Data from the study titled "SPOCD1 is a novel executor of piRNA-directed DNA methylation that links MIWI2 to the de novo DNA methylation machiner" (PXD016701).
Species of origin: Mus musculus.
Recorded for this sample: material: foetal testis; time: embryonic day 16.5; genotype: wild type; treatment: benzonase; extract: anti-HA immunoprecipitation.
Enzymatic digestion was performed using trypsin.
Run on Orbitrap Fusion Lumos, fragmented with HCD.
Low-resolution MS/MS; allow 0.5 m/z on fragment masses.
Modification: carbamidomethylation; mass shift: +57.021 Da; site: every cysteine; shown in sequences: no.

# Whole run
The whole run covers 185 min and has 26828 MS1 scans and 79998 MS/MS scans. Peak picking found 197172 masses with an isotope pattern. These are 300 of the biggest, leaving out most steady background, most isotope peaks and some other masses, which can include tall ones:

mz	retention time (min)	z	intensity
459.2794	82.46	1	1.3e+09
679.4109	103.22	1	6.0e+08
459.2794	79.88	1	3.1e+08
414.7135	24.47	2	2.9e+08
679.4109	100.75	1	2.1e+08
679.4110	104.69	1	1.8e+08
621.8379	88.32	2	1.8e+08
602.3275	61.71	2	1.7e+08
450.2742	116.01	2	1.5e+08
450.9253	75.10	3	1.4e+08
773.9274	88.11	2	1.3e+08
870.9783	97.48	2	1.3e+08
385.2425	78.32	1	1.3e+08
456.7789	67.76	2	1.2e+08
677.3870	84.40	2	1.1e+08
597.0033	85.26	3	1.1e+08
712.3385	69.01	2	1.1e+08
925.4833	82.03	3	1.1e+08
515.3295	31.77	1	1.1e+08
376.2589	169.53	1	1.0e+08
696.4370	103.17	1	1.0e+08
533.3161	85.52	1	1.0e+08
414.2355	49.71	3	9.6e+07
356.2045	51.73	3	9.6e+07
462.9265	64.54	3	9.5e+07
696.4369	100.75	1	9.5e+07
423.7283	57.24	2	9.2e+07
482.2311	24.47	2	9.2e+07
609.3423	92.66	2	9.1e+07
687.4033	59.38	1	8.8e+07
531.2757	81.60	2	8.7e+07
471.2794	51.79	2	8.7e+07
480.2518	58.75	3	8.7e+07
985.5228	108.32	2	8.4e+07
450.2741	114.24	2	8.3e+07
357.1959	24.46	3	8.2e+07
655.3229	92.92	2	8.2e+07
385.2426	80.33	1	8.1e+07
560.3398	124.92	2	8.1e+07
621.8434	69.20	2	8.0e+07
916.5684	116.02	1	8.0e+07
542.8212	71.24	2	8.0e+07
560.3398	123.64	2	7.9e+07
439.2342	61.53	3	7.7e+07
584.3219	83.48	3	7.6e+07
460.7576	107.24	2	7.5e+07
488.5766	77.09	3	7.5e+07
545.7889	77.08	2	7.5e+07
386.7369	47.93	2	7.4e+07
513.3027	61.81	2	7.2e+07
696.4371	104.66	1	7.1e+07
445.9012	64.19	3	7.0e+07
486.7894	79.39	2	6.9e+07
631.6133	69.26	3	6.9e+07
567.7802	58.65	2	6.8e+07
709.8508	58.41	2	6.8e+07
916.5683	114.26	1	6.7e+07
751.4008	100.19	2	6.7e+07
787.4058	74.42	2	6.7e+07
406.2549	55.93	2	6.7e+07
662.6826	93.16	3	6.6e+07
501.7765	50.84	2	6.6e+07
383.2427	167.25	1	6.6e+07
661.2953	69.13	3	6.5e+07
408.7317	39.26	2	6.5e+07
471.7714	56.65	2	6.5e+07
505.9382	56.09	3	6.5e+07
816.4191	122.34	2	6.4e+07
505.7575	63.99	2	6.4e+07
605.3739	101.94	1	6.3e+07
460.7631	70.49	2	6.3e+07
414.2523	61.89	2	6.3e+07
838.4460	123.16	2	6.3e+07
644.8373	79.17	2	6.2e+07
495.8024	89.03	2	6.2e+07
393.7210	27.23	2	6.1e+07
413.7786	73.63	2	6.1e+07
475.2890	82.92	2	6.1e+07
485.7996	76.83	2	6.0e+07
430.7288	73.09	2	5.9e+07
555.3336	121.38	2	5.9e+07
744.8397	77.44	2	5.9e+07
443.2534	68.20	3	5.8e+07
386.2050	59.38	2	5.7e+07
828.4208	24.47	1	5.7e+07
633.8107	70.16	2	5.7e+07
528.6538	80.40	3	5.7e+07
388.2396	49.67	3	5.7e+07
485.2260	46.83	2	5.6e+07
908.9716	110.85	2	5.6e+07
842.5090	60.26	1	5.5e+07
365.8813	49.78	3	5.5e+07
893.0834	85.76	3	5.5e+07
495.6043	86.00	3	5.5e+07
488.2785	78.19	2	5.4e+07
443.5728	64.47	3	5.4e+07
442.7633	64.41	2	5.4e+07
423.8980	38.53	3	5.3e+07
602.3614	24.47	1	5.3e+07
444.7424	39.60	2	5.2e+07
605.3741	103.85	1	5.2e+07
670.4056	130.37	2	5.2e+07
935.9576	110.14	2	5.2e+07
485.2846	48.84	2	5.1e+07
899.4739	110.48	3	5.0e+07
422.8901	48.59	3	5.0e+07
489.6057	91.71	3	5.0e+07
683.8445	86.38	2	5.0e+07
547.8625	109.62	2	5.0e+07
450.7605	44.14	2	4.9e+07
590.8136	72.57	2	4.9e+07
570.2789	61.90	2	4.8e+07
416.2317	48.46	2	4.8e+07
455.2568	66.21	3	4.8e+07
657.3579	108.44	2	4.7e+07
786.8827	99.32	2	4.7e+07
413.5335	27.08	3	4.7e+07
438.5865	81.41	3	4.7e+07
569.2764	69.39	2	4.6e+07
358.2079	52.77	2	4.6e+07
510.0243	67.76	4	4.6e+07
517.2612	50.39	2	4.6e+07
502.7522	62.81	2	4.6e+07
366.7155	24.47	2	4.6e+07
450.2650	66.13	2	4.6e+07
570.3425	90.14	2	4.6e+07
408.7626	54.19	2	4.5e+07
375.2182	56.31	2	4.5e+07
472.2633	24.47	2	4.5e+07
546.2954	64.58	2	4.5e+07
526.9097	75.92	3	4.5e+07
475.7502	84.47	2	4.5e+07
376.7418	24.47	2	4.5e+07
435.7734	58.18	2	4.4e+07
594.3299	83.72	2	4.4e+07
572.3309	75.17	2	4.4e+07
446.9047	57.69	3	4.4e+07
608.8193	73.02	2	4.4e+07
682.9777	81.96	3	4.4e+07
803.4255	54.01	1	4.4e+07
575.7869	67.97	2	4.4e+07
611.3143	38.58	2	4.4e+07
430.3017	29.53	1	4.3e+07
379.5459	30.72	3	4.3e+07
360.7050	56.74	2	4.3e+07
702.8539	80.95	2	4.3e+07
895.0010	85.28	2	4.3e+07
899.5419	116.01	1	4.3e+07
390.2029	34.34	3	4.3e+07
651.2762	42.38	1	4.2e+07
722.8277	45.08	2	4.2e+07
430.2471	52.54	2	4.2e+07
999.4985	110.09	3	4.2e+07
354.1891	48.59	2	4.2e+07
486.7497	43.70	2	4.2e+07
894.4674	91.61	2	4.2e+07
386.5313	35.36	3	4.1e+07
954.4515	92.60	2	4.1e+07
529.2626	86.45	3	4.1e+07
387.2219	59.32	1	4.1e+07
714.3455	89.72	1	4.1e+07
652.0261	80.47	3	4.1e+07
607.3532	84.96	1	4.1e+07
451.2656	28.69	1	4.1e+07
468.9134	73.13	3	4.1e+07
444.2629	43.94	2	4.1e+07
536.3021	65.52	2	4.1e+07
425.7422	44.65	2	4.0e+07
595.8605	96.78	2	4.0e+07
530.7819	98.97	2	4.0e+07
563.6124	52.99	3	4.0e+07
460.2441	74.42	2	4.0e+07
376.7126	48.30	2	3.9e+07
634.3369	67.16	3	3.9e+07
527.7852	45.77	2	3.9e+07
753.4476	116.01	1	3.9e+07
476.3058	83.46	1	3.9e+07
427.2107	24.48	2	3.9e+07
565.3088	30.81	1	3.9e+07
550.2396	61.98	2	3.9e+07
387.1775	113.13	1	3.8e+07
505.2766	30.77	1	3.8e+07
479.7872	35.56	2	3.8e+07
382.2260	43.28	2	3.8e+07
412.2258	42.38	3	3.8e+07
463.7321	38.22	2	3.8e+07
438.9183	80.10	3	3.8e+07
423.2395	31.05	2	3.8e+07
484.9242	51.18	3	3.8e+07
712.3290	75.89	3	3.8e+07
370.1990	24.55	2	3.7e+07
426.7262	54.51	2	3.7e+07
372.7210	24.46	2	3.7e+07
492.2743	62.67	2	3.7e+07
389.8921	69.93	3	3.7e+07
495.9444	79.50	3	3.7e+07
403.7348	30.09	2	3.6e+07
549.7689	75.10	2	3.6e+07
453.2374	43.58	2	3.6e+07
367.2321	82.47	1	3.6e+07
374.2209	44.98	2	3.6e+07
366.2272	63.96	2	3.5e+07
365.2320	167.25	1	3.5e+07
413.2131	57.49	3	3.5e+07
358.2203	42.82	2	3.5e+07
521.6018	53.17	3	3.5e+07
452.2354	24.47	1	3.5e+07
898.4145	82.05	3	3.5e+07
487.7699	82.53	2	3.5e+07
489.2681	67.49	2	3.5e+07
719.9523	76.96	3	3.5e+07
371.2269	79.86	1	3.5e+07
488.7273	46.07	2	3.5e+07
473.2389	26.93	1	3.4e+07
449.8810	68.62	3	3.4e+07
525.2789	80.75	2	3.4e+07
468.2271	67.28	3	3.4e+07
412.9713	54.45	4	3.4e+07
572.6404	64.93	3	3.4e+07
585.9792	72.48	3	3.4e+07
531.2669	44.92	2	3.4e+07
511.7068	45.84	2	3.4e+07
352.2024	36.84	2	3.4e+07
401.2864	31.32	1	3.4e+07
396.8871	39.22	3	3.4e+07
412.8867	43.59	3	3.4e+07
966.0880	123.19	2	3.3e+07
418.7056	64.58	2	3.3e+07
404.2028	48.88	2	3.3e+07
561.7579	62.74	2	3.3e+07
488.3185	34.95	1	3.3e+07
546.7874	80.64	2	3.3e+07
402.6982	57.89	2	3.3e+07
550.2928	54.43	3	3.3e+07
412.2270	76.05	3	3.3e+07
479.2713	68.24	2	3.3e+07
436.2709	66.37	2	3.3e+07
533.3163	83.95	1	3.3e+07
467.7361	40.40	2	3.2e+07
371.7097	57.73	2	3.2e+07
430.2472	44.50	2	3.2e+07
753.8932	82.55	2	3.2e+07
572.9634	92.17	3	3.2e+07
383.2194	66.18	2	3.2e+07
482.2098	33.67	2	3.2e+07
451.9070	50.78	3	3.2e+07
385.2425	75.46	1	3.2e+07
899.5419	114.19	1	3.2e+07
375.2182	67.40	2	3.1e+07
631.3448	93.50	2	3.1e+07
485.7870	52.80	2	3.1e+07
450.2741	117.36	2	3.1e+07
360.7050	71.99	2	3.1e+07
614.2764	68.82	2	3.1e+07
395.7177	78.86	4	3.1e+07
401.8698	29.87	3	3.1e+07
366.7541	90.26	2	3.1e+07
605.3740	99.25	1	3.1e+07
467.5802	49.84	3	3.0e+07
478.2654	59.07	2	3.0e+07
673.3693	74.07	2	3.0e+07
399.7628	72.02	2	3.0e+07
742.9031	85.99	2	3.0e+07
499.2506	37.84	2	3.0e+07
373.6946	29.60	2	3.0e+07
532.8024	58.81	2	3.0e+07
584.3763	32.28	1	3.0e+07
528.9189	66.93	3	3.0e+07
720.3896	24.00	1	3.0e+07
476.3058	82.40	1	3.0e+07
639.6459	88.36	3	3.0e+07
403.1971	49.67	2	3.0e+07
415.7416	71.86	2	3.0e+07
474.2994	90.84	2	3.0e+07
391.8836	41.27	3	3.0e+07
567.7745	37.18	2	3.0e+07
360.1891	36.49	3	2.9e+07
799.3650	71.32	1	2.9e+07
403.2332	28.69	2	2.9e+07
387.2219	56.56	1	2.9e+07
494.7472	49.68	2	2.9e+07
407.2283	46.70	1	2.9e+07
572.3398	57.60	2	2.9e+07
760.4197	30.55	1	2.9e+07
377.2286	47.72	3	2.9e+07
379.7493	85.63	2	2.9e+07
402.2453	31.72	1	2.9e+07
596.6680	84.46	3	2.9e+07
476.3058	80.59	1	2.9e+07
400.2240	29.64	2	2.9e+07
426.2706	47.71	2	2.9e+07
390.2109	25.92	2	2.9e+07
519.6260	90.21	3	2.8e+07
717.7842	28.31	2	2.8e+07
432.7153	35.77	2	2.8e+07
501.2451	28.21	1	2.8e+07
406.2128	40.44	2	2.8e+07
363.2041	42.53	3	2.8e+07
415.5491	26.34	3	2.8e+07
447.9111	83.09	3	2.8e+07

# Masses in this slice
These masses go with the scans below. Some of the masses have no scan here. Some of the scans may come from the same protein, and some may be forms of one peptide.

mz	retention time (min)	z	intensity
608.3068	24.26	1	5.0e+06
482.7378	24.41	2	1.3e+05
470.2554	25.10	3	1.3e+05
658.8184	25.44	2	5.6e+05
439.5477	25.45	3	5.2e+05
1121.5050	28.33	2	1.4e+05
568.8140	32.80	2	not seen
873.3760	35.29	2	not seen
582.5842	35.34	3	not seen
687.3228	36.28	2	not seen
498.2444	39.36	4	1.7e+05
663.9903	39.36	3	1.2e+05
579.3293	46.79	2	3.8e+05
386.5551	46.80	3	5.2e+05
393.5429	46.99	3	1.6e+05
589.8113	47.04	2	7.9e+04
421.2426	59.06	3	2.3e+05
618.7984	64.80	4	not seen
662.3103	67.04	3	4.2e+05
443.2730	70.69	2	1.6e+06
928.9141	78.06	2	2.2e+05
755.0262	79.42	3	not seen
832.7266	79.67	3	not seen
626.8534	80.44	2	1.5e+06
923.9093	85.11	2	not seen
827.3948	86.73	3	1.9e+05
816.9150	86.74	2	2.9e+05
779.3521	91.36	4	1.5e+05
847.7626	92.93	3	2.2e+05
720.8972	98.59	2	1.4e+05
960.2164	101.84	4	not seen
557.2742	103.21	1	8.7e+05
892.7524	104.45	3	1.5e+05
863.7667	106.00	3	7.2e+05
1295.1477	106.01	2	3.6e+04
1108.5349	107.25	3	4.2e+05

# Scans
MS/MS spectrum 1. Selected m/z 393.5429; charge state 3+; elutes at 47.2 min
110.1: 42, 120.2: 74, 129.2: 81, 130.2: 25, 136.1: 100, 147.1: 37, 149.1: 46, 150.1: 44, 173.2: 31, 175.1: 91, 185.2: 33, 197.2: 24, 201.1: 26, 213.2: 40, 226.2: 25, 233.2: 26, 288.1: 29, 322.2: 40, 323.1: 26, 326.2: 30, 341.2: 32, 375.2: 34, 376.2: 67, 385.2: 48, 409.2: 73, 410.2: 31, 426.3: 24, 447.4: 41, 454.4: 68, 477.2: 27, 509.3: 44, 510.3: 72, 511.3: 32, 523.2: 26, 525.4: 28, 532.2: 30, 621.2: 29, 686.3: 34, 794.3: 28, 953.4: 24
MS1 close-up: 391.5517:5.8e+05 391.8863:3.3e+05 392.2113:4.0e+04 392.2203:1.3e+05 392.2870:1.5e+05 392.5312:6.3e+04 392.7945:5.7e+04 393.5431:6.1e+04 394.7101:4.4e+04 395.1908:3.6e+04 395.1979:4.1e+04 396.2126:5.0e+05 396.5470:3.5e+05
Assigned peaks: 175.1 y1; 322.2 y2; 409.2 y3; 510.3 y4; 953.4 y8; 477.2 y8(2+); 226.2 b2; 341.2 b3; 454.4 b4; 523.2 b5-H2O; 426.3 a4; 120.2 immonium F; 511.3 y4 iso1
Rank 1: KPDISQTSFR
Confidence in the match: very strong, 99%

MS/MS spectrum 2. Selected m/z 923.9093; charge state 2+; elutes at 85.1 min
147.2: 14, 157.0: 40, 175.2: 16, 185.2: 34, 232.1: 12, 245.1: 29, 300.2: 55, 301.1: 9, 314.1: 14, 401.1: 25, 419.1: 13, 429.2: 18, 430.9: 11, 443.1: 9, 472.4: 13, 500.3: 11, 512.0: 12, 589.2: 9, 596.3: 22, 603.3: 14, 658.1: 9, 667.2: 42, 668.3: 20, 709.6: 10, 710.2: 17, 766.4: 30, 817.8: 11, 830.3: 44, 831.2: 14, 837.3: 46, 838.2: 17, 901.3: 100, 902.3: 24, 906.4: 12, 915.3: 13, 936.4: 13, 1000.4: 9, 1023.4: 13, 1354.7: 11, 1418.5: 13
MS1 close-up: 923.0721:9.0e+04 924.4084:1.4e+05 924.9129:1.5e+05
Assigned peaks: 175.2 y1; 596.3 y4; 667.2 y5; 830.3 y6; 901.3 y7; 1000.4 y8; 1418.5 y12; 710.2 y12(2+); 185.2 b2; 300.2 b3; 429.2 b4; 401.1 a4; 157.0 a2 or y1-H2O; 668.3 y5 iso1; 831.2 y6 iso1; 902.3 y7 iso1
Rank 1: AIDEPSFSVAYANM(ox)CR
Confidence in the match: very strong, 99%

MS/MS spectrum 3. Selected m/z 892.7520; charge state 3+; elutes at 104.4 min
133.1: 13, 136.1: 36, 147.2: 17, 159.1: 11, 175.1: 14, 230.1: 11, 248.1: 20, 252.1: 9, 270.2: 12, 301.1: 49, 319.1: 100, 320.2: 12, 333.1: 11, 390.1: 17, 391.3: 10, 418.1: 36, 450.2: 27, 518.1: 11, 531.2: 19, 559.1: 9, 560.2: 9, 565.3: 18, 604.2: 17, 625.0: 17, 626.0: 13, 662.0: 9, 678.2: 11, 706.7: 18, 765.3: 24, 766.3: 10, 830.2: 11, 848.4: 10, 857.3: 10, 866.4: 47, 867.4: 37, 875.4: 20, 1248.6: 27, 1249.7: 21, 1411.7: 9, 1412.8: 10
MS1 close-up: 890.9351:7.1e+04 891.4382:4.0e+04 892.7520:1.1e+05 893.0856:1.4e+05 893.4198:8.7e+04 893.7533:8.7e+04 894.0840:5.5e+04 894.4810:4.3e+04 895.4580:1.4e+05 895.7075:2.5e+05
Assigned peaks: 175.1 y1; 450.2 y3; 565.3 y4; 678.2 y5; 765.3 y6; 866.4 y7; 1248.6 y11; 625.0 y11(2+); 1411.7 y12; 248.1 b2; 319.1 b3; 418.1 b4; 604.2 b5; 848.4 y7-H2O; 230.1 b2-H2O; 301.1 b3-H2O; 133.1 a1; 390.1 a4; 136.1 immonium Y; 159.1 immonium W; 766.3 y6 iso1; 1249.7 y11 iso1; 1412.8 y12 iso1
Rank 1: CSAVWSEDGCIYPATITSIDFKR
Confidence in the match: very strong, 99%

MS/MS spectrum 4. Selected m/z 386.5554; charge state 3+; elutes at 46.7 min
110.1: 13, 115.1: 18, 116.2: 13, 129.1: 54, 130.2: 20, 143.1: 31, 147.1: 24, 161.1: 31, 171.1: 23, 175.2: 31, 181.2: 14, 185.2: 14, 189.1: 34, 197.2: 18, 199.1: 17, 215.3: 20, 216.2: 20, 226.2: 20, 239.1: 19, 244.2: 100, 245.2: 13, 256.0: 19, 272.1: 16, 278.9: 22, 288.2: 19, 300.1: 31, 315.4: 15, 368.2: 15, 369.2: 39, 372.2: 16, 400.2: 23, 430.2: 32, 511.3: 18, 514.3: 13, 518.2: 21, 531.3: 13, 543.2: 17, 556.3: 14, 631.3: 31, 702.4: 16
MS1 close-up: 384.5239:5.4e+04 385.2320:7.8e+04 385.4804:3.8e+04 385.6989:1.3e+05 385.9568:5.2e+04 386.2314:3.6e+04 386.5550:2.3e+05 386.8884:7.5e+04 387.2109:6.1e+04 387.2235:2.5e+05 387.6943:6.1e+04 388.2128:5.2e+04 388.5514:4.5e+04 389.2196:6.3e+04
Assigned peaks: 147.1 y1; 244.2 y2; 400.2 y4; 216.2 b2; 430.2 b4; 543.2 b5; 272.1 b5(2+); 129.1 y1-H2O; 226.2 y2-H2O; 511.3 y5-NH3
Rank 1: SKVDISQGVPK
Confidence in the match: very strong, 99%

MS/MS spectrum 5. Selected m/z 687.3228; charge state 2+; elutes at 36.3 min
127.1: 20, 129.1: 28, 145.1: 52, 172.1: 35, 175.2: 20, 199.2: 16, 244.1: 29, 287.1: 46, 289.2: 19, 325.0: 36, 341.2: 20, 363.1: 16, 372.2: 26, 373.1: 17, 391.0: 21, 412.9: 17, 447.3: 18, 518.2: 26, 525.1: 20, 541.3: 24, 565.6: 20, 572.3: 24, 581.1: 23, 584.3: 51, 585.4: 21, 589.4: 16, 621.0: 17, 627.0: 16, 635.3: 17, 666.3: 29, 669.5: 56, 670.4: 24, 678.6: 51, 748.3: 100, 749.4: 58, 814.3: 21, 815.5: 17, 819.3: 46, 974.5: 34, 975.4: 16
Assigned peaks: 244.1 y2; 372.2 y3; 584.3 y5; 814.3 y7; 974.5 y8; 172.1 b2; 287.1 b3; 129.1 y1-H2O; 678.6 precursor-H2O(2+); 585.4 y5 iso1; 975.4 y8 iso1
Rank 1: NGDICETPDKPK
Confidence in the match: strong, 85%
Runners-up: other, very weak, 15%

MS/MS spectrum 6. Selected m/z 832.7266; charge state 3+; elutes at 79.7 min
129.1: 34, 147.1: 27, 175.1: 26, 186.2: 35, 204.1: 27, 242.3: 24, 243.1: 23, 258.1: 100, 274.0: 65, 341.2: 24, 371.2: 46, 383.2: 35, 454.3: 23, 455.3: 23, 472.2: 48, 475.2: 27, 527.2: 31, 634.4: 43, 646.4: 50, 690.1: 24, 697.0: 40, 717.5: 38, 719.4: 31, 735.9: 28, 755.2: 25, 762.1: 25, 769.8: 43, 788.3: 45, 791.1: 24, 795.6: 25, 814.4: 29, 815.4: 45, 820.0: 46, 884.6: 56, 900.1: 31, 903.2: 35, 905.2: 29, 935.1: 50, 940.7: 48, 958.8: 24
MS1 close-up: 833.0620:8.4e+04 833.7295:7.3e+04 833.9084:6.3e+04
Assigned peaks: 175.1 y1; 475.2 y3; 719.4 y12(2+); 769.8 y13(2+); 884.6 y16(2+); 935.1 y17(2+); 258.1 b3; 371.2 b4
Rank 1: SGILEQTGATTGVLQSDTM(ox)DHYR
Confidence in the match: strong, 90%

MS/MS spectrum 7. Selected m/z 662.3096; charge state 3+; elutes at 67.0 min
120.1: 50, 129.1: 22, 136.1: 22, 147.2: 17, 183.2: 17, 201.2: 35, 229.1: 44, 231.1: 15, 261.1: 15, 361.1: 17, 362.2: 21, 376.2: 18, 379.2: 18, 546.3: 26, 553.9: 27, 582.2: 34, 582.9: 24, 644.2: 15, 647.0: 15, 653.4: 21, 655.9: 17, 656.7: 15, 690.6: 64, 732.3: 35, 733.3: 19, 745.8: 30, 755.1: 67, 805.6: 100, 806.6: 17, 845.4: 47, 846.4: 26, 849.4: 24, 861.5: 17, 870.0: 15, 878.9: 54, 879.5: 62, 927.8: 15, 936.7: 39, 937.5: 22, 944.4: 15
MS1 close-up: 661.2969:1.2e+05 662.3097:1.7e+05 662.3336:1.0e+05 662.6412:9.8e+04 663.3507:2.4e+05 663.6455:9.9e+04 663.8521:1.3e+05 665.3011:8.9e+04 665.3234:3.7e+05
Assigned peaks: 147.2 y1; 362.2 y3; 546.3 y5; 849.4 y8; 553.9 y10(2+); 582.2 y11(2+); 690.6 y13(2+); 755.1 y14(2+); 805.6 y15(2+); 878.9 y16(2+); 936.7 y17(2+); 229.1 b2; 376.2 b3; 655.9 b12(2+); 129.1 y1-H2O; 870.0 y16-H2O(2+); 201.2 a2; 647.0 y12(2+) or b12-H2O(2+); 120.1 immonium F
Rank 1: LDFTESEGPCSSEALSKK
Confidence in the match: very strong, 99%

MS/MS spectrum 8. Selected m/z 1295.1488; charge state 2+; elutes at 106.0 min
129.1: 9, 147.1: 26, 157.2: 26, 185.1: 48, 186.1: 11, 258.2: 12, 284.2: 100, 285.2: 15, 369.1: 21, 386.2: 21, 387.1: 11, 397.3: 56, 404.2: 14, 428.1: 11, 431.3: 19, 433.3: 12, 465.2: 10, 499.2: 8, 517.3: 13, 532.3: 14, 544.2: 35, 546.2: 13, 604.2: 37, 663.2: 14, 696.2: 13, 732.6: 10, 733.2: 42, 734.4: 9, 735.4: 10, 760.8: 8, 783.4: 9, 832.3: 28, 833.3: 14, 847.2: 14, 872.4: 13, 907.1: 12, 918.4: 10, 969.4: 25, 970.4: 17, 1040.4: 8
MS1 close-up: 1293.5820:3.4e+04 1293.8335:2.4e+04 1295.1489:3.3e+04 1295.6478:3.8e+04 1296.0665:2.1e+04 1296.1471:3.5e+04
Assigned peaks: 147.1 y1; 404.2 y3; 517.3 y4; 604.2 y5; 733.2 y6; 832.3 y7; 969.4 y8; 1040.4 y9; 185.1 b2; 284.2 b3; 397.3 b4; 544.2 b5; 732.6 b7; 847.2 b8; 918.4 b9; 129.1 y1-H2O; 258.2 y2-H2O; 386.2 y3-H2O; 499.2 y4-H2O; 157.2 a2; 369.1 a4; 734.4 y6 iso1; 833.3 y7 iso1; 970.4 y8 iso1
Rank 1: AIVLFTSDACGLSDVAHVESLQEK
Confidence in the match: very strong, 99%

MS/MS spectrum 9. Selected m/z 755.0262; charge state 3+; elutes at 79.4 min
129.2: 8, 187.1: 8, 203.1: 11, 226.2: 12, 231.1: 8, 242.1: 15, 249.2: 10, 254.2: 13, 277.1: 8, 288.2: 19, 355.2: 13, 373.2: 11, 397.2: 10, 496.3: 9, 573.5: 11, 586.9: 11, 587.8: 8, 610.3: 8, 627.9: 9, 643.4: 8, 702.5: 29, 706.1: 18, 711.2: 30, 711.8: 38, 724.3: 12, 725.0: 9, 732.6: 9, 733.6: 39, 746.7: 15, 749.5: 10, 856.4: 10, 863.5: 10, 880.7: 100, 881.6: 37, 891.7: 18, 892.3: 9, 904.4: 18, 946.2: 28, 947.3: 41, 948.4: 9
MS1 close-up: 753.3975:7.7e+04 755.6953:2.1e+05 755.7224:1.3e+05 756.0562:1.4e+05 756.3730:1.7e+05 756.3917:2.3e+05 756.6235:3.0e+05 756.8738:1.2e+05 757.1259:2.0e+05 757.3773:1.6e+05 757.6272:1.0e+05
Assigned peaks: 288.2 y2; 706.1 y6; 904.4 y8; 627.9 y11(2+); 880.7 y16(2+); 946.2 y17(2+); 702.5 y19(3+); 373.2 b4; 187.1 b4(2+); 242.1 b3-H2O; 355.2 b4-H2O; 496.3 b10-H2O(2+)
Rank 1: ASTIMPSSSFHVNPTSSEDLR
Confidence in the match: strong, 90%

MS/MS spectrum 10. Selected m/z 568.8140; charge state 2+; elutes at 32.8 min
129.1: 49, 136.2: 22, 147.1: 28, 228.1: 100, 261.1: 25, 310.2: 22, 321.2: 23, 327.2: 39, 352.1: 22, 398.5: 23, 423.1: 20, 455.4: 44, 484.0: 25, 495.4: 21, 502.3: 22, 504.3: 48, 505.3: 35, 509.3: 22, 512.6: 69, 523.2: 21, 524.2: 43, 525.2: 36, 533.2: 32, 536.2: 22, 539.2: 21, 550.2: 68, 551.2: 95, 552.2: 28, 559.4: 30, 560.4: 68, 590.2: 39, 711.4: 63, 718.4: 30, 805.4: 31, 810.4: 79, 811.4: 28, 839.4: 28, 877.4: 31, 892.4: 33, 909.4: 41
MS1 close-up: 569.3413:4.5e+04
Assigned peaks: 147.1 y1; 711.4 y6; 810.4 y7; 909.4 y8; 455.4 y8(2+); 512.6 y9(2+); 228.1 b2; 327.2 b3; 129.1 y1-H2O; 310.2 b3-NH3; 523.2 b5-NH3; 811.4 y7 iso1
Rank 1: INVVNNHQAK
Confidence in the match: moderate, 65%
Runners-up: other, very weak, 35%

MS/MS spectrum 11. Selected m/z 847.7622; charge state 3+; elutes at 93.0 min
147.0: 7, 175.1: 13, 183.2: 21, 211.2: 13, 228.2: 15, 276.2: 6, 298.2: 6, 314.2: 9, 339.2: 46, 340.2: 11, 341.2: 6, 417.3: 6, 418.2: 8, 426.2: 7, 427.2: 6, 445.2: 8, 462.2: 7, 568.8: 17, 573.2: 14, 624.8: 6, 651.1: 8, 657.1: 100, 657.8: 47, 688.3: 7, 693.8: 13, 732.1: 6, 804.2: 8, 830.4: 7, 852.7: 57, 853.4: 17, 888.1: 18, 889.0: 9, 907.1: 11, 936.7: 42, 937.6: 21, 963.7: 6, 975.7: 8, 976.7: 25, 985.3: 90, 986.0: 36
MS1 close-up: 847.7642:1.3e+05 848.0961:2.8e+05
Assigned peaks: 175.1 y1; 418.2 y3; 688.3 y12(2+); 732.1 y13(2+); 804.2 y15(2+); 852.7 y16(2+); 568.8 y16(3+); 888.1 y17(2+); 936.7 y18(2+); 624.8 y18(3+); 985.3 y19(2+); 657.1 y19(3+); 445.2 b4; 573.2 b5; 417.3 a4; 314.2 y2-NH3 or b3-H2O
Rank 1: FSPLQPPAPSGSPSATPLEFDSRR
Confidence in the match: very strong, 99%

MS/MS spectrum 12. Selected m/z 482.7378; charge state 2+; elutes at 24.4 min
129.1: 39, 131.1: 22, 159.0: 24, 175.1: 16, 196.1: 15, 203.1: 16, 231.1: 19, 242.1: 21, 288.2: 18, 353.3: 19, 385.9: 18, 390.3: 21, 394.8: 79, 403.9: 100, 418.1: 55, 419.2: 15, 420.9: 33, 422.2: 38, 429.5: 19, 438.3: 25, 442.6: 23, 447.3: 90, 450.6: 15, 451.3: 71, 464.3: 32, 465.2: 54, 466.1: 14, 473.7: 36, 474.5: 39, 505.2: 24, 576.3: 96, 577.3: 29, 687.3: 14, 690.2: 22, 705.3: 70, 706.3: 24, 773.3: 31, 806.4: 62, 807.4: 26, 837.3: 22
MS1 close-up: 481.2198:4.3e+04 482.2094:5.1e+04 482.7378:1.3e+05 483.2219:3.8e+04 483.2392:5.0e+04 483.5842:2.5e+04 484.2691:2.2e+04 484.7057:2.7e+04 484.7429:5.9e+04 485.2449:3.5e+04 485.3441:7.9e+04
Assigned peaks: 390.3 y3; 505.2 y4; 576.3 y5; 705.3 y6; 353.3 y6(2+); 806.4 y7; 403.9 y7(2+); 447.3 y8(2+); 159.0 b2; 129.1 y1-H2O; 687.3 y6-H2O; 242.1 b3-H2O; 131.1 a2; 473.7 precursor-H2O(2+); 474.5 precursor-NH3(2+); 577.3 y5 iso1; 706.3 y6 iso1; 807.4 y7 iso1
Rank 1: ASTEADRSK
Confidence in the match: very strong, 99%

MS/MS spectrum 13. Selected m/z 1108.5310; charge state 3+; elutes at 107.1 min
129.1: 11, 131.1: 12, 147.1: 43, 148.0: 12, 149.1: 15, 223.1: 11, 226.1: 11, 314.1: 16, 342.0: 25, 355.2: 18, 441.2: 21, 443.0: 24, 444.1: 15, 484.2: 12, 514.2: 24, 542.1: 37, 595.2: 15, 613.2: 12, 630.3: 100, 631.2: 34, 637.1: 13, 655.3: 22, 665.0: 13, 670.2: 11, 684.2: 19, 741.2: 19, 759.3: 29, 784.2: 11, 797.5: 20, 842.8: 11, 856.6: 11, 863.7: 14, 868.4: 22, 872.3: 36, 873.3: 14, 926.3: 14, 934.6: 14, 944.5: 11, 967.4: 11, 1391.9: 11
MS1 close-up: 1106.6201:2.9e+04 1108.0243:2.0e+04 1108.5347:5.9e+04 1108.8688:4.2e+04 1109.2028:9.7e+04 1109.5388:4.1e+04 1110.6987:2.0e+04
Assigned peaks: 147.1 y1; 630.3 y5; 759.3 y6; 872.3 y7; 1391.9 y25(2+); 314.1 b3; 443.0 b4; 542.1 b5; 655.3 b6; 784.2 b7; 934.6 b17(2+); 129.1 y1-H2O; 613.2 y5-NH3; 967.4 b9-NH3; 514.2 a5; 631.2 y5 iso1; 873.3 y7 iso1
Rank 1: TPDEVLEAEAEPKAEEELAVDSVLEPEQEK
Confidence in the match: strong, 90%

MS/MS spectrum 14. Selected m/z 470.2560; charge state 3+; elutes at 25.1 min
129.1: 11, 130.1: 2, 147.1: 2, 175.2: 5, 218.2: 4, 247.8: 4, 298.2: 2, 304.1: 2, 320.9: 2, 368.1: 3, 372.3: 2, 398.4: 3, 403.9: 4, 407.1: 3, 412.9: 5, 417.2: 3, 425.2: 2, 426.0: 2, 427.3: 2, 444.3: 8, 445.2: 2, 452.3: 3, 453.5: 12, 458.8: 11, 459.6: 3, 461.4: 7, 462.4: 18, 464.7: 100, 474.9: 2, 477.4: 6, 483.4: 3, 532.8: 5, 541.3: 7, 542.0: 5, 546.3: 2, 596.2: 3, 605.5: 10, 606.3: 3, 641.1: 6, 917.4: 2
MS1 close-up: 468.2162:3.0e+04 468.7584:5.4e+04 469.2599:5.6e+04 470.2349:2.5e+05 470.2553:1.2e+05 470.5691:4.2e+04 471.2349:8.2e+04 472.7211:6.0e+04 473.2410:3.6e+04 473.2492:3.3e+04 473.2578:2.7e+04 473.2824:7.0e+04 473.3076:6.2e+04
Assigned peaks: 147.1 y1; 218.2 y2; 444.3 y4; 462.4 y8(2+); 641.1 y11(2+); 426.0 b7(2+); 483.4 b8(2+); 596.2 b10(2+); 541.3 y5-H2O; 453.5 y8-H2O(2+); 605.5 b5-H2O; 129.1 y1-H2O or b2(2+); 464.7 precursor-H2O(3+); 445.2 y4 iso1
Rank 1: KKTQHQVDPEAK
Confidence in the match: very strong, 99%

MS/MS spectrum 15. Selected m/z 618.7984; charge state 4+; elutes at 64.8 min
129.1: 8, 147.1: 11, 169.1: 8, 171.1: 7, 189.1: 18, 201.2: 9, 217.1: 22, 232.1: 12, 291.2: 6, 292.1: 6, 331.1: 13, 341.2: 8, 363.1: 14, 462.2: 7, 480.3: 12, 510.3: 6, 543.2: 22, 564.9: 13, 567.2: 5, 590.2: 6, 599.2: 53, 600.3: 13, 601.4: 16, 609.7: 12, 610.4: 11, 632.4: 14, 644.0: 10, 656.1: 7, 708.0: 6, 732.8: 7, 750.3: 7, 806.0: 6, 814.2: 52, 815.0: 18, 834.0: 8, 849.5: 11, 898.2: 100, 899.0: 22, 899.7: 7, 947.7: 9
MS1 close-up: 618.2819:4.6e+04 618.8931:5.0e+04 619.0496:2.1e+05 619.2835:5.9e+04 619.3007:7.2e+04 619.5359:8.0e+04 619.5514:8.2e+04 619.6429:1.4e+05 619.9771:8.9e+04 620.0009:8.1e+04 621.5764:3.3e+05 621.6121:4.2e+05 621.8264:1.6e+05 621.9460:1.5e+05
Assigned peaks: 147.1 y1; 644.0 y11(2+); 708.0 y12(2+); 814.2 y14(2+); 543.2 y14(3+); 849.5 y15(2+); 898.2 y16(2+); 599.2 y16(3+); 947.7 y17(2+); 632.4 y17(3+); 217.1 b2; 129.1 y1-H2O; 189.1 a2
Rank 1: SEMCAVPAPDKPALSEEEVERK
Confidence in the match: very strong, 99%

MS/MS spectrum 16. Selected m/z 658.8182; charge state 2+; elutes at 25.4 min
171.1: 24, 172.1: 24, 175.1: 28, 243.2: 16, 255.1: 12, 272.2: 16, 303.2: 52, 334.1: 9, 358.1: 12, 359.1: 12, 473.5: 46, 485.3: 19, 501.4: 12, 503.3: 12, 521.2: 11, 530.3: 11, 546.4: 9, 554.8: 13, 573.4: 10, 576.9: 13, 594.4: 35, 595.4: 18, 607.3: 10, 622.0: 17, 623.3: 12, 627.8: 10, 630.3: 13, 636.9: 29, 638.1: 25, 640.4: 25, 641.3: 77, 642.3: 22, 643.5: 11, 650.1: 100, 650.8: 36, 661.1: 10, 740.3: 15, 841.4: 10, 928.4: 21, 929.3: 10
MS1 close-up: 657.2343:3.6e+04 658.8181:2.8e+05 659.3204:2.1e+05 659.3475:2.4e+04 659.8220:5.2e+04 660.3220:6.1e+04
Assigned peaks: 175.1 y1; 272.2 y2; 473.5 y8(2+); 573.4 y10(2+); 243.2 b3; 255.1 y2-NH3; 841.4 y7-NH3; 928.4 y8-NH3; 630.3 b7-NH3 or y11(2+); 650.1 precursor-H2O(2+); 929.3 y8-NH3 iso1
Rank 1: GNAESTSNRQPR
Confidence in the match: strong, 95%

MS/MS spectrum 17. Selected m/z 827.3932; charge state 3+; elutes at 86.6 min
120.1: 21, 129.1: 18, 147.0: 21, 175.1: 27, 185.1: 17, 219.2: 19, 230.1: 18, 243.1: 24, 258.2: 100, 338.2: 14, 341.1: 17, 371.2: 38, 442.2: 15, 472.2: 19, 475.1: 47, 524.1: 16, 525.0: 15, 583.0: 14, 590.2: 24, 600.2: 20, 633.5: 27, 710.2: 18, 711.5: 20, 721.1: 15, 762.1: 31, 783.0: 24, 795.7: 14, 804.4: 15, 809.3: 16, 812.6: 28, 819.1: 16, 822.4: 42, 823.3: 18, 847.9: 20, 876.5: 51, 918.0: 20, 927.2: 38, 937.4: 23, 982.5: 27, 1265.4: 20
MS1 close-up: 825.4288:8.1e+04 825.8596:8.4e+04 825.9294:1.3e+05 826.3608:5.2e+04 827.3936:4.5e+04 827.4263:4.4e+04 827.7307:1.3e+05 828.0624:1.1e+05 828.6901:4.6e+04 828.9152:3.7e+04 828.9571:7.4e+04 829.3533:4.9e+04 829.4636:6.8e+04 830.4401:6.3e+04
Relative to scan 6, this peptide measures about 16.00 Da lighter. Shared peaks include scan 6's b3, b4, y1 and y3. Moved by the same mass, divided by the ion's charge: that scan's y12(2+) to 711.5, y13(2+) to 762.1, y16(2+) to 876.5, y17(2+) to 927.2.
Assigned peaks: 175.1 y1; 338.2 y2; 475.1 y3; 590.2 y4; 822.4 y6; 937.4 y7; 1265.4 y10; 633.5 y10(2+); 711.5 y12(2+); 762.1 y13(2+); 812.6 y14(2+); 847.9 y15(2+); 876.5 y16(2+); 927.2 y17(2+); 258.2 b3; 371.2 b4; 804.4 y6-H2O; 918.0 y17-H2O(2+); 230.1 a3; 472.2 a5; 823.3 y6 iso1
Rank 1: SGILEQTGATTGVLQSDTMDHYR
Confidence in the match: very strong, 99%

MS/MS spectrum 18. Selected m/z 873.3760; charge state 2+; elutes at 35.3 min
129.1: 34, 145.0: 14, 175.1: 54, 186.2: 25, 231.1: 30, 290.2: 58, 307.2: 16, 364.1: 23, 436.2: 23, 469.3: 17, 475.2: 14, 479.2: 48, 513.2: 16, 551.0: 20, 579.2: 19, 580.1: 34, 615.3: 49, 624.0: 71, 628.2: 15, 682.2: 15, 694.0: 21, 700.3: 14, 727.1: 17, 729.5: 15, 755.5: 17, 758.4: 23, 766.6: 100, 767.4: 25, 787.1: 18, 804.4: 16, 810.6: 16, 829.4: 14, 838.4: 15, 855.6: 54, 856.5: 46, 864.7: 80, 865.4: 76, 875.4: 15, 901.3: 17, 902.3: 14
Assigned peaks: 307.2 y2; 364.1 y3; 901.3 y7; 694.0 y11(2+); 175.1 b2; 129.1 y1-H2O; 475.2 y4-H2O; 479.2 b5-H2O; 700.3 b7-NH3; 469.3 a5; 864.7 precursor-H2O(2+); 865.4 precursor-NH3(2+)
Rank 1: SSGKHYGQFTCEGCK
Confidence in the match: strong, 90%

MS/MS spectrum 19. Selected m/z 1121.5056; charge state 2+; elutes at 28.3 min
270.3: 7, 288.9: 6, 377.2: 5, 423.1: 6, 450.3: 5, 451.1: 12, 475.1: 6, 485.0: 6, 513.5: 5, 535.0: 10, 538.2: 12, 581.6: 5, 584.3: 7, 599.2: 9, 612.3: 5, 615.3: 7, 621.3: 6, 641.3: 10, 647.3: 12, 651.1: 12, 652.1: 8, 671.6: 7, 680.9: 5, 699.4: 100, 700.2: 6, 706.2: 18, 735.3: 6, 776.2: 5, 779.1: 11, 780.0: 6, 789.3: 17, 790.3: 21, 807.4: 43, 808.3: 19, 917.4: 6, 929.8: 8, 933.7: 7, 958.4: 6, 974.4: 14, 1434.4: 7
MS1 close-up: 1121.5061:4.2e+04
Assigned peaks: none
Rank 1: unidentified

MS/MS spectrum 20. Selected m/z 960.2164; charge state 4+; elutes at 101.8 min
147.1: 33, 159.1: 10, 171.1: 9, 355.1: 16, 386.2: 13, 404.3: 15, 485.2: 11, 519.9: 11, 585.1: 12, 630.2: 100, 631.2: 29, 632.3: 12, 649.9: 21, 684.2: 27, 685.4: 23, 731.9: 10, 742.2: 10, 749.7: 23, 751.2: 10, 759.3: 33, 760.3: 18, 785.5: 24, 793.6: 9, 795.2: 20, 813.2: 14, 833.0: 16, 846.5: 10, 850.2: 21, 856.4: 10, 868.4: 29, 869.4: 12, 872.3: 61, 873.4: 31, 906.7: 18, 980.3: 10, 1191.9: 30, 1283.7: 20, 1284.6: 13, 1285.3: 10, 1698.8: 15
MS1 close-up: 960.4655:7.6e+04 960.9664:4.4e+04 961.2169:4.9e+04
Compared with scan 13, the neutral mass is about 514.27 Da heavier. Shared peaks include that scan's y1, y5, y6 and y7. Shifted by that mass, divided by the ion's charge: scan 13's b17(2+) to 1191.9 (b21(2+) here).
Assigned peaks: 147.1 y1; 404.3 y3; 630.2 y5; 759.3 y6; 872.3 y7; 793.6 y14(2+); 649.9 b11(2+); 749.7 b13(2+); 785.5 b14(2+); 1698.8 b15; 1191.9 b21(2+); 1283.7 b23(2+); 856.4 b23(3+); 386.2 y3-H2O; 519.9 b9-H2O(2+); 850.2 b15(2+) or b23-H2O(3+); 631.2 y5 iso1; 760.3 y6 iso1; 873.4 y7 iso1
Rank 1: EQTRTPDEVLEAEAEPKAEEELAVDSVLEPEQEK
Confidence in the match: strong, 90%

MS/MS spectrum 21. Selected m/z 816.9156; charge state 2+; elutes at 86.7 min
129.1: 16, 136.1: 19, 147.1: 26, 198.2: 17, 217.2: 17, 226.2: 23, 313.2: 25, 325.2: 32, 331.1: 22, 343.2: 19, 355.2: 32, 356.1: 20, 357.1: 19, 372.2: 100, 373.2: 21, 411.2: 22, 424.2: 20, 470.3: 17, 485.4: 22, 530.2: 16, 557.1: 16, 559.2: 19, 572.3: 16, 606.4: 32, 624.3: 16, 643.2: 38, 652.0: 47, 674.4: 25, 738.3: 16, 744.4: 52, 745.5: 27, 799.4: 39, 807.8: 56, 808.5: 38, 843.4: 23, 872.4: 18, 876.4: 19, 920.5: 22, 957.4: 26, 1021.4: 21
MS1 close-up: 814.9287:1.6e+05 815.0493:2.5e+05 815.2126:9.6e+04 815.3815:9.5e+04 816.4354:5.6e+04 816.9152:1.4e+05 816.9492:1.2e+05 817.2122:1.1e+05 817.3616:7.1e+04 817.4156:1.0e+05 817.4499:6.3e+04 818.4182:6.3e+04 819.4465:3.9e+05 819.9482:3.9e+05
Assigned peaks: 147.1 y1; 372.2 y3; 485.4 y4; 572.3 y5; 643.2 y6; 744.4 y7; 843.4 y8; 957.4 y9; 652.0 y12(2+); 331.1 b3; 129.1 y1-H2O; 355.2 y3-NH3; 198.2 b2-H2O; 313.2 b3-H2O; 411.2 b4-NH3; 872.4 b8-NH3; 807.8 precursor-H2O(2+); 373.2 y3 iso1; 745.5 y7 iso1
Rank 1: QSDPFTNVTASLPQK
Confidence in the match: very strong, 99%

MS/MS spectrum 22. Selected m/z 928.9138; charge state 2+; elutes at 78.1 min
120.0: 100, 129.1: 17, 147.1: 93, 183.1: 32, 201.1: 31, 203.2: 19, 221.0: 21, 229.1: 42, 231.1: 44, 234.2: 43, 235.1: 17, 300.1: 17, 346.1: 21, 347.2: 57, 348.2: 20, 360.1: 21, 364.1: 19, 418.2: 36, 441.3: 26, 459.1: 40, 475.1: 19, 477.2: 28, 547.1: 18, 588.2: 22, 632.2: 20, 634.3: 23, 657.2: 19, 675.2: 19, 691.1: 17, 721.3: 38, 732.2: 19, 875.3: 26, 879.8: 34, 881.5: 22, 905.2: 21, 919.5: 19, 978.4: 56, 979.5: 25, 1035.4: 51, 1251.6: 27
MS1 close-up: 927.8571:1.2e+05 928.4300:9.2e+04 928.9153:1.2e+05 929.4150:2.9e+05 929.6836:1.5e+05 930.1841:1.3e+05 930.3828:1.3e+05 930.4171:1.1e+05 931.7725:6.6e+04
Relative to scan 7, this peptide measures about 128.09 Da lighter. The peaks in common include scan 7's b2 and y1. Shifted by that mass, divided by the ion's charge: scan 7's y3 to 234.2 (y2 here), y5 to 418.2 (y4 here), y8 to 721.3 (y7 here), y14(2+) to 691.1 (y13(2+) here).
Assigned peaks: 147.1 y1; 234.2 y2; 347.2 y3; 418.2 y4; 547.1 y5; 634.3 y6; 721.3 y7; 881.5 y8; 441.3 y8(2+); 978.4 y9; 1035.4 y10; 1251.6 y12; 691.1 y13(2+); 229.1 b2; 477.2 b4; 129.1 y1-H2O; 459.1 b4-H2O; 588.2 b5-H2O; 675.2 b6-H2O; 201.1 a2; 120.0 immonium F; 979.5 y9 iso1
Rank 1: LDFTESEGPCSSEALSK
Confidence in the match: very strong, 99%

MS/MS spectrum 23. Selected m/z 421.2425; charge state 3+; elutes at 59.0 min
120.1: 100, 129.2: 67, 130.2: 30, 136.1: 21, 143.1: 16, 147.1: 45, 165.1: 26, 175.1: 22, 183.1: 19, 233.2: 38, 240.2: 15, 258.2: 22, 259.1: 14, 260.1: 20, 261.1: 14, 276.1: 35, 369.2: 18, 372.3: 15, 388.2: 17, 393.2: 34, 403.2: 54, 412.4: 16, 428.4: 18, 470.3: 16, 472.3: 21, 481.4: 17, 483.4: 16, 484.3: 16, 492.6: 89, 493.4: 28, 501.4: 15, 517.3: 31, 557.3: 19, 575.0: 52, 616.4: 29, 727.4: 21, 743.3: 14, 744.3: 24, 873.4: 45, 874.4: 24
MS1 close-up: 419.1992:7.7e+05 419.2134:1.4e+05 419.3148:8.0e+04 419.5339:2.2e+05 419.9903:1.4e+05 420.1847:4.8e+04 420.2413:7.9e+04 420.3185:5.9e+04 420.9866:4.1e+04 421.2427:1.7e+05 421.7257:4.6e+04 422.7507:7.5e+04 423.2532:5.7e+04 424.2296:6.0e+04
Assigned peaks: 147.1 y1; 260.1 y2; 388.2 y3; 517.3 y4; 616.4 y5; 744.3 y6; 873.4 y7; 501.4 y8(2+); 575.0 y9(2+); 233.2 a2; 727.4 y6-NH3 or b6-H2O; 120.1 immonium F
Rank 1: IFQEQVEKLK
Confidence in the match: very strong, 99%

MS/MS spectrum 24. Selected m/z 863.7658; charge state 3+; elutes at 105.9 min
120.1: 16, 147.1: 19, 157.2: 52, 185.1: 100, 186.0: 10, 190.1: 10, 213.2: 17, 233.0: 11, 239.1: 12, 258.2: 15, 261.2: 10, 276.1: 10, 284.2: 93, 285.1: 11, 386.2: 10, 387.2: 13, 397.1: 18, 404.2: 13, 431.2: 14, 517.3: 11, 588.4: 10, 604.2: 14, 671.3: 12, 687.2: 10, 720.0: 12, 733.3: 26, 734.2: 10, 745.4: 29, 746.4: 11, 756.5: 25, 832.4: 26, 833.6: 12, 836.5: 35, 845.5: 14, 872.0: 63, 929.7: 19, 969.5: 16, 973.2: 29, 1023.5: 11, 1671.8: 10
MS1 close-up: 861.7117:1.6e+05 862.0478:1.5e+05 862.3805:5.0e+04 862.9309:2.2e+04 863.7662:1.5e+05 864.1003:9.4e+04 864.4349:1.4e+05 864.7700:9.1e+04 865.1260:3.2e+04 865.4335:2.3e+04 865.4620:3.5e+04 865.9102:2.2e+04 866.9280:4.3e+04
Same neutral mass as scan 8, in a different charge state and at about the same time. Shared peaks include that scan's b4, y1, y3, y4, y5, y6, y7 and y8.
Assigned peaks: 147.1 y1; 276.1 y2; 404.2 y3; 517.3 y4; 604.2 y5; 733.3 y6; 832.4 y7; 969.5 y8; 671.3 y12(2+); 756.5 y14(2+); 1671.8 y15; 836.5 y15(2+); 872.0 y16(2+); 929.7 y17(2+); 973.2 y18(2+); 1023.5 y19(2+); 185.1 b2; 284.2 b3; 397.1 b4; 258.2 y2-H2O; 386.2 y3-H2O; 387.2 y3-NH3; 157.2 a2; 120.1 immonium F; 734.2 y6 iso1; 833.6 y7 iso1
Rank 1: AIVLFTSDACGLSDVAHVESLQEK
Confidence in the match: very strong, 99%

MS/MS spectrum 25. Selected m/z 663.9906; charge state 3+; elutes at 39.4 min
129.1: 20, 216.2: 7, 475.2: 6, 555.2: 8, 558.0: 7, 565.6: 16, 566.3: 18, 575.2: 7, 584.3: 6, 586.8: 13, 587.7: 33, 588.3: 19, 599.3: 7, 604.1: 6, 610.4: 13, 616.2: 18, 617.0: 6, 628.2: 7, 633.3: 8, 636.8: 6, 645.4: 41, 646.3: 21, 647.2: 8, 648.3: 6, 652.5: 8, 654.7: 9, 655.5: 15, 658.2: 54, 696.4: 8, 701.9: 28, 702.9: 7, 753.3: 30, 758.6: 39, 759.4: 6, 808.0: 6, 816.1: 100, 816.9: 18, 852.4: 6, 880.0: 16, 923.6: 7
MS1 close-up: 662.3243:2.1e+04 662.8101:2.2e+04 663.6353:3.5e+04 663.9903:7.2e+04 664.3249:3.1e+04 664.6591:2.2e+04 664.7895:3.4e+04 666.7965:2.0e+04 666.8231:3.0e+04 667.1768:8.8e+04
Assigned peaks: 587.7 y9(2+); 645.4 y10(2+); 758.6 y12(2+); 816.1 y13(2+); 880.0 y14(2+); 923.6 y15(2+); 616.2 y15(3+); 475.2 b5; 588.3 y4 or b6; 701.9 y11(2+) or b13(2+); 658.2 precursor-H2O(3+)
Rank 1: GSSKDLLDNQSQEEQRR
Confidence in the match: very strong, 99%

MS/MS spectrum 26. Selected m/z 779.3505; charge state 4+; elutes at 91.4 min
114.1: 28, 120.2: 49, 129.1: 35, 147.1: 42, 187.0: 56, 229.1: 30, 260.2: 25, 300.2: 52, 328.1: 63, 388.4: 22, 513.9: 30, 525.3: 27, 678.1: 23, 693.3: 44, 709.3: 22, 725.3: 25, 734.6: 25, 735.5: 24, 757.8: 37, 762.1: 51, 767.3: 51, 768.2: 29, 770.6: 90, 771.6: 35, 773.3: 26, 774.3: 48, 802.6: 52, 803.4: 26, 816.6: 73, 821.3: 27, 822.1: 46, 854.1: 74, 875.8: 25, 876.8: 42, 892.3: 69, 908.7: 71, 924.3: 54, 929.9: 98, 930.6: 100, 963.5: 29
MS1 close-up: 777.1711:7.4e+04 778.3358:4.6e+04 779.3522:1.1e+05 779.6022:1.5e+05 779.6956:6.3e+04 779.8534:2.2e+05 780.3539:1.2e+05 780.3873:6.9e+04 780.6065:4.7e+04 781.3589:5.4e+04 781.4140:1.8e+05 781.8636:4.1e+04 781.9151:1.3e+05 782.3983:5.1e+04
Assigned peaks: 147.1 y1; 260.2 y2; 388.4 y3; 525.3 y4; 725.3 y6; 513.9 y9(2+); 693.3 y12(2+); 802.6 y14(2+); 875.8 y15(2+); 770.6 y21(3+); 892.3 y24(3+); 929.9 y25(3+); 114.1 b1; 229.1 b2; 328.1 b3; 129.1 y1-H2O; 300.2 a3; 120.2 immonium F
Rank 1: (ac)-ADVLDLHEAGGEDFAM(ox)DEDGDESIHKLK
Confidence in the match: very strong, 99%

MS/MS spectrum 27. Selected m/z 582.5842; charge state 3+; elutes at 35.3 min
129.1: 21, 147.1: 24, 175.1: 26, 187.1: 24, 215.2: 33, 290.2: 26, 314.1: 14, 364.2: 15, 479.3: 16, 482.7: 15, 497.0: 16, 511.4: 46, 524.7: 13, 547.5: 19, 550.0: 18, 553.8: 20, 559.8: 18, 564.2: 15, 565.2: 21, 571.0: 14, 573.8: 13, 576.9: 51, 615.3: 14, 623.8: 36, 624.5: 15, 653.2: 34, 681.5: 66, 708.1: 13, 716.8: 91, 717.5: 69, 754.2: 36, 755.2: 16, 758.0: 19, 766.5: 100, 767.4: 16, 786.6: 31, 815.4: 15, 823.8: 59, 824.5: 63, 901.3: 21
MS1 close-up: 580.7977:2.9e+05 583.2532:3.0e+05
Same neutral mass as scan 18, at another charge and at about the same time. Recurring here: that scan's b2, y3 and y7.
Assigned peaks: 147.1 y1; 364.2 y3; 653.2 y5; 754.2 y6; 901.3 y7; 758.0 y12(2+); 786.6 y13(2+); 524.7 y13(3+); 553.8 y14(3+); 175.1 b2; 717.5 b7; 497.0 b9(2+); 547.5 b10(2+); 129.1 y1-H2O; 479.3 b5-H2O; 576.9 precursor-H2O(3+); 755.2 y6 iso1
Rank 1: SSGKHYGQFTCEGCK
Confidence in the match: very strong, 99%

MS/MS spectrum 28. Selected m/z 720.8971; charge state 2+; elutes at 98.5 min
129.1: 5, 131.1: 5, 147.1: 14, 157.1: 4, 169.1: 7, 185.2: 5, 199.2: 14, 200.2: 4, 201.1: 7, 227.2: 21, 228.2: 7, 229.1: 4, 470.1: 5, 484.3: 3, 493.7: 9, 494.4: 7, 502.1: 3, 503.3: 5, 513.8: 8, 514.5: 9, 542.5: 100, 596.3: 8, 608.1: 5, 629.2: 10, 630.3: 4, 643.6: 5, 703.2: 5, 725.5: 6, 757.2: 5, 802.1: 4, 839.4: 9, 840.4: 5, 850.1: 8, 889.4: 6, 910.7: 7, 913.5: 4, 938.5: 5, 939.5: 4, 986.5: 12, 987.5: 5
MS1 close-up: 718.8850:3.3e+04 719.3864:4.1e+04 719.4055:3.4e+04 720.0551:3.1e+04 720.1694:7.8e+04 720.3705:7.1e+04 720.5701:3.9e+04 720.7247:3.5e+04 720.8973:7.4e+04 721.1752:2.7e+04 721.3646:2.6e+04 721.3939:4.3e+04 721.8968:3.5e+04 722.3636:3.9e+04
Assigned peaks: 503.3 y4; 889.4 y8; 986.5 y9; 493.7 y9(2+); 542.5 y10(2+); 227.2 b2; 938.5 b9; 157.1 y1-H2O; 199.2 a2; 987.5 y9 iso1
Rank 1: IIMPPSALDQLSR
Confidence in the match: strong, 90%

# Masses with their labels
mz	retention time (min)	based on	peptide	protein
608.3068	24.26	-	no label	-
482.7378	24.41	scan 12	ASTEADRSK	Eif4g3
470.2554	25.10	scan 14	KKTQHQVDPEAK	Ppil2
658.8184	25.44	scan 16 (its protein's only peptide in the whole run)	GNAESTSNRQPR	Smoc2 (rests on one peptide)
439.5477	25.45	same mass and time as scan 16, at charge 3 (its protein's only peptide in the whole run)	GNAESTSNRQPR	Smoc2 (rests on one peptide)
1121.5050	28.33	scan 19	no label	-
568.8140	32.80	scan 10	INVVNNHQAK (uncertain)	Poldip3, if the peptide is right
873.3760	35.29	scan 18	SSGKHYGQFTCEGCK	Nr2f2 (or a close relative)
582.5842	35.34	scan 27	SSGKHYGQFTCEGCK	Nr2f2 (or a close relative)
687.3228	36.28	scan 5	NGDICETPDKPK	Smn1
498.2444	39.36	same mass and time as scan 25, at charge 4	GSSKDLLDNQSQEEQRR	Eif4g3
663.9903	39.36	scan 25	GSSKDLLDNQSQEEQRR	Eif4g3
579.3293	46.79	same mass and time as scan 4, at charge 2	SKVDISQGVPK	Nmd3
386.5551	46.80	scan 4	SKVDISQGVPK	Nmd3
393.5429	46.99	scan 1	KPDISQTSFR	Ppil2
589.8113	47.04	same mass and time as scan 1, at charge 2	KPDISQTSFR	Ppil2
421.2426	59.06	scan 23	IFQEQVEKLK	Nr2f2 (or a close relative)
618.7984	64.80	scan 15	SEMCAVPAPDKPALSEEEVERK	Eif4g3
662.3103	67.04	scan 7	LDFTESEGPCSSEALSKK	Eif4g3
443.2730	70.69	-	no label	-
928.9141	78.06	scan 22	LDFTESEGPCSSEALSK	Eif4g3
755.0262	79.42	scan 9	ASTIMPSSSFHVNPTSSEDLR	Rab11fip2
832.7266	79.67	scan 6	SGILEQTGATTGVLQSDTM(ox)DHYR	Fibp
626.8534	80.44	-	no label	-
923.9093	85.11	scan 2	AIDEPSFSVAYANM(ox)CR	Eif4g3
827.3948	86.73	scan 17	SGILEQTGATTGVLQSDTMDHYR	Fibp
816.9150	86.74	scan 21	QSDPFTNVTASLPQK	Rab11fip2
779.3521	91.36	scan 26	(ac)-ADVLDLHEAGGEDFAM(ox)DEDGDESIHKLK	Rbm8a
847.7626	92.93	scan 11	FSPLQPPAPSGSPSATPLEFDSRR	Eif4g3
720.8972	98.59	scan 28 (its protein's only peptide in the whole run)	IIMPPSALDQLSR	Ufd1 (rests on one peptide)
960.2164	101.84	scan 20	EQTRTPDEVLEAEAEPKAEEELAVDSVLEPEQEK	Eif4g3
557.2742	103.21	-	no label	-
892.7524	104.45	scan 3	CSAVWSEDGCIYPATITSIDFKR	Smn1
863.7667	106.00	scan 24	AIVLFTSDACGLSDVAHVESLQEK	Nr2f2
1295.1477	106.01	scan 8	AIVLFTSDACGLSDVAHVESLQEK	Nr2f2
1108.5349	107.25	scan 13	TPDEVLEAEAEPKAEEELAVDSVLEPEQEK	Eif4g3

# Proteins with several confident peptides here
- Scans 1 and 14: 2 peptides of RING-type E3 ubiquitin-protein ligase PPIL2 (Ppil2, Q9D787). These scans cover residues 26-35 and 450-461 of its 521 residues.
- Scans 2, 7, 11, 12, 13, 15, 20, 22 and 25: 9 peptides of Eukaryotic translation initiation factor 4 gamma 3 (Eif4g3, Q80XI3). These scans cover residues 509-542, 794-809, 1096-1119, 1149-1165, 1183-1191, 1198-1219 and 1396-1413 of its 1579 residues.
- Scans 3 and 5: 2 peptides of Survival motor neuron protein (Smn1, P97801). These scans cover residues 53-64 and 95-117 of its 288 residues.
- Scans 8, 18, 23, 24 and 27: 3 peptides of COUP transcription factor 2 (Nr2f2, P43135). These scans cover residues 86-100, 294-303 and 317-340 of its 414 residues. 2 of the peptides could also come from a close relative.
- Scans 9 and 21: 2 peptides of Rab11 family-interacting protein 2 (Rab11fip2, G3XA57). These scans cover residues 300-314 and 414-434 of its 512 residues.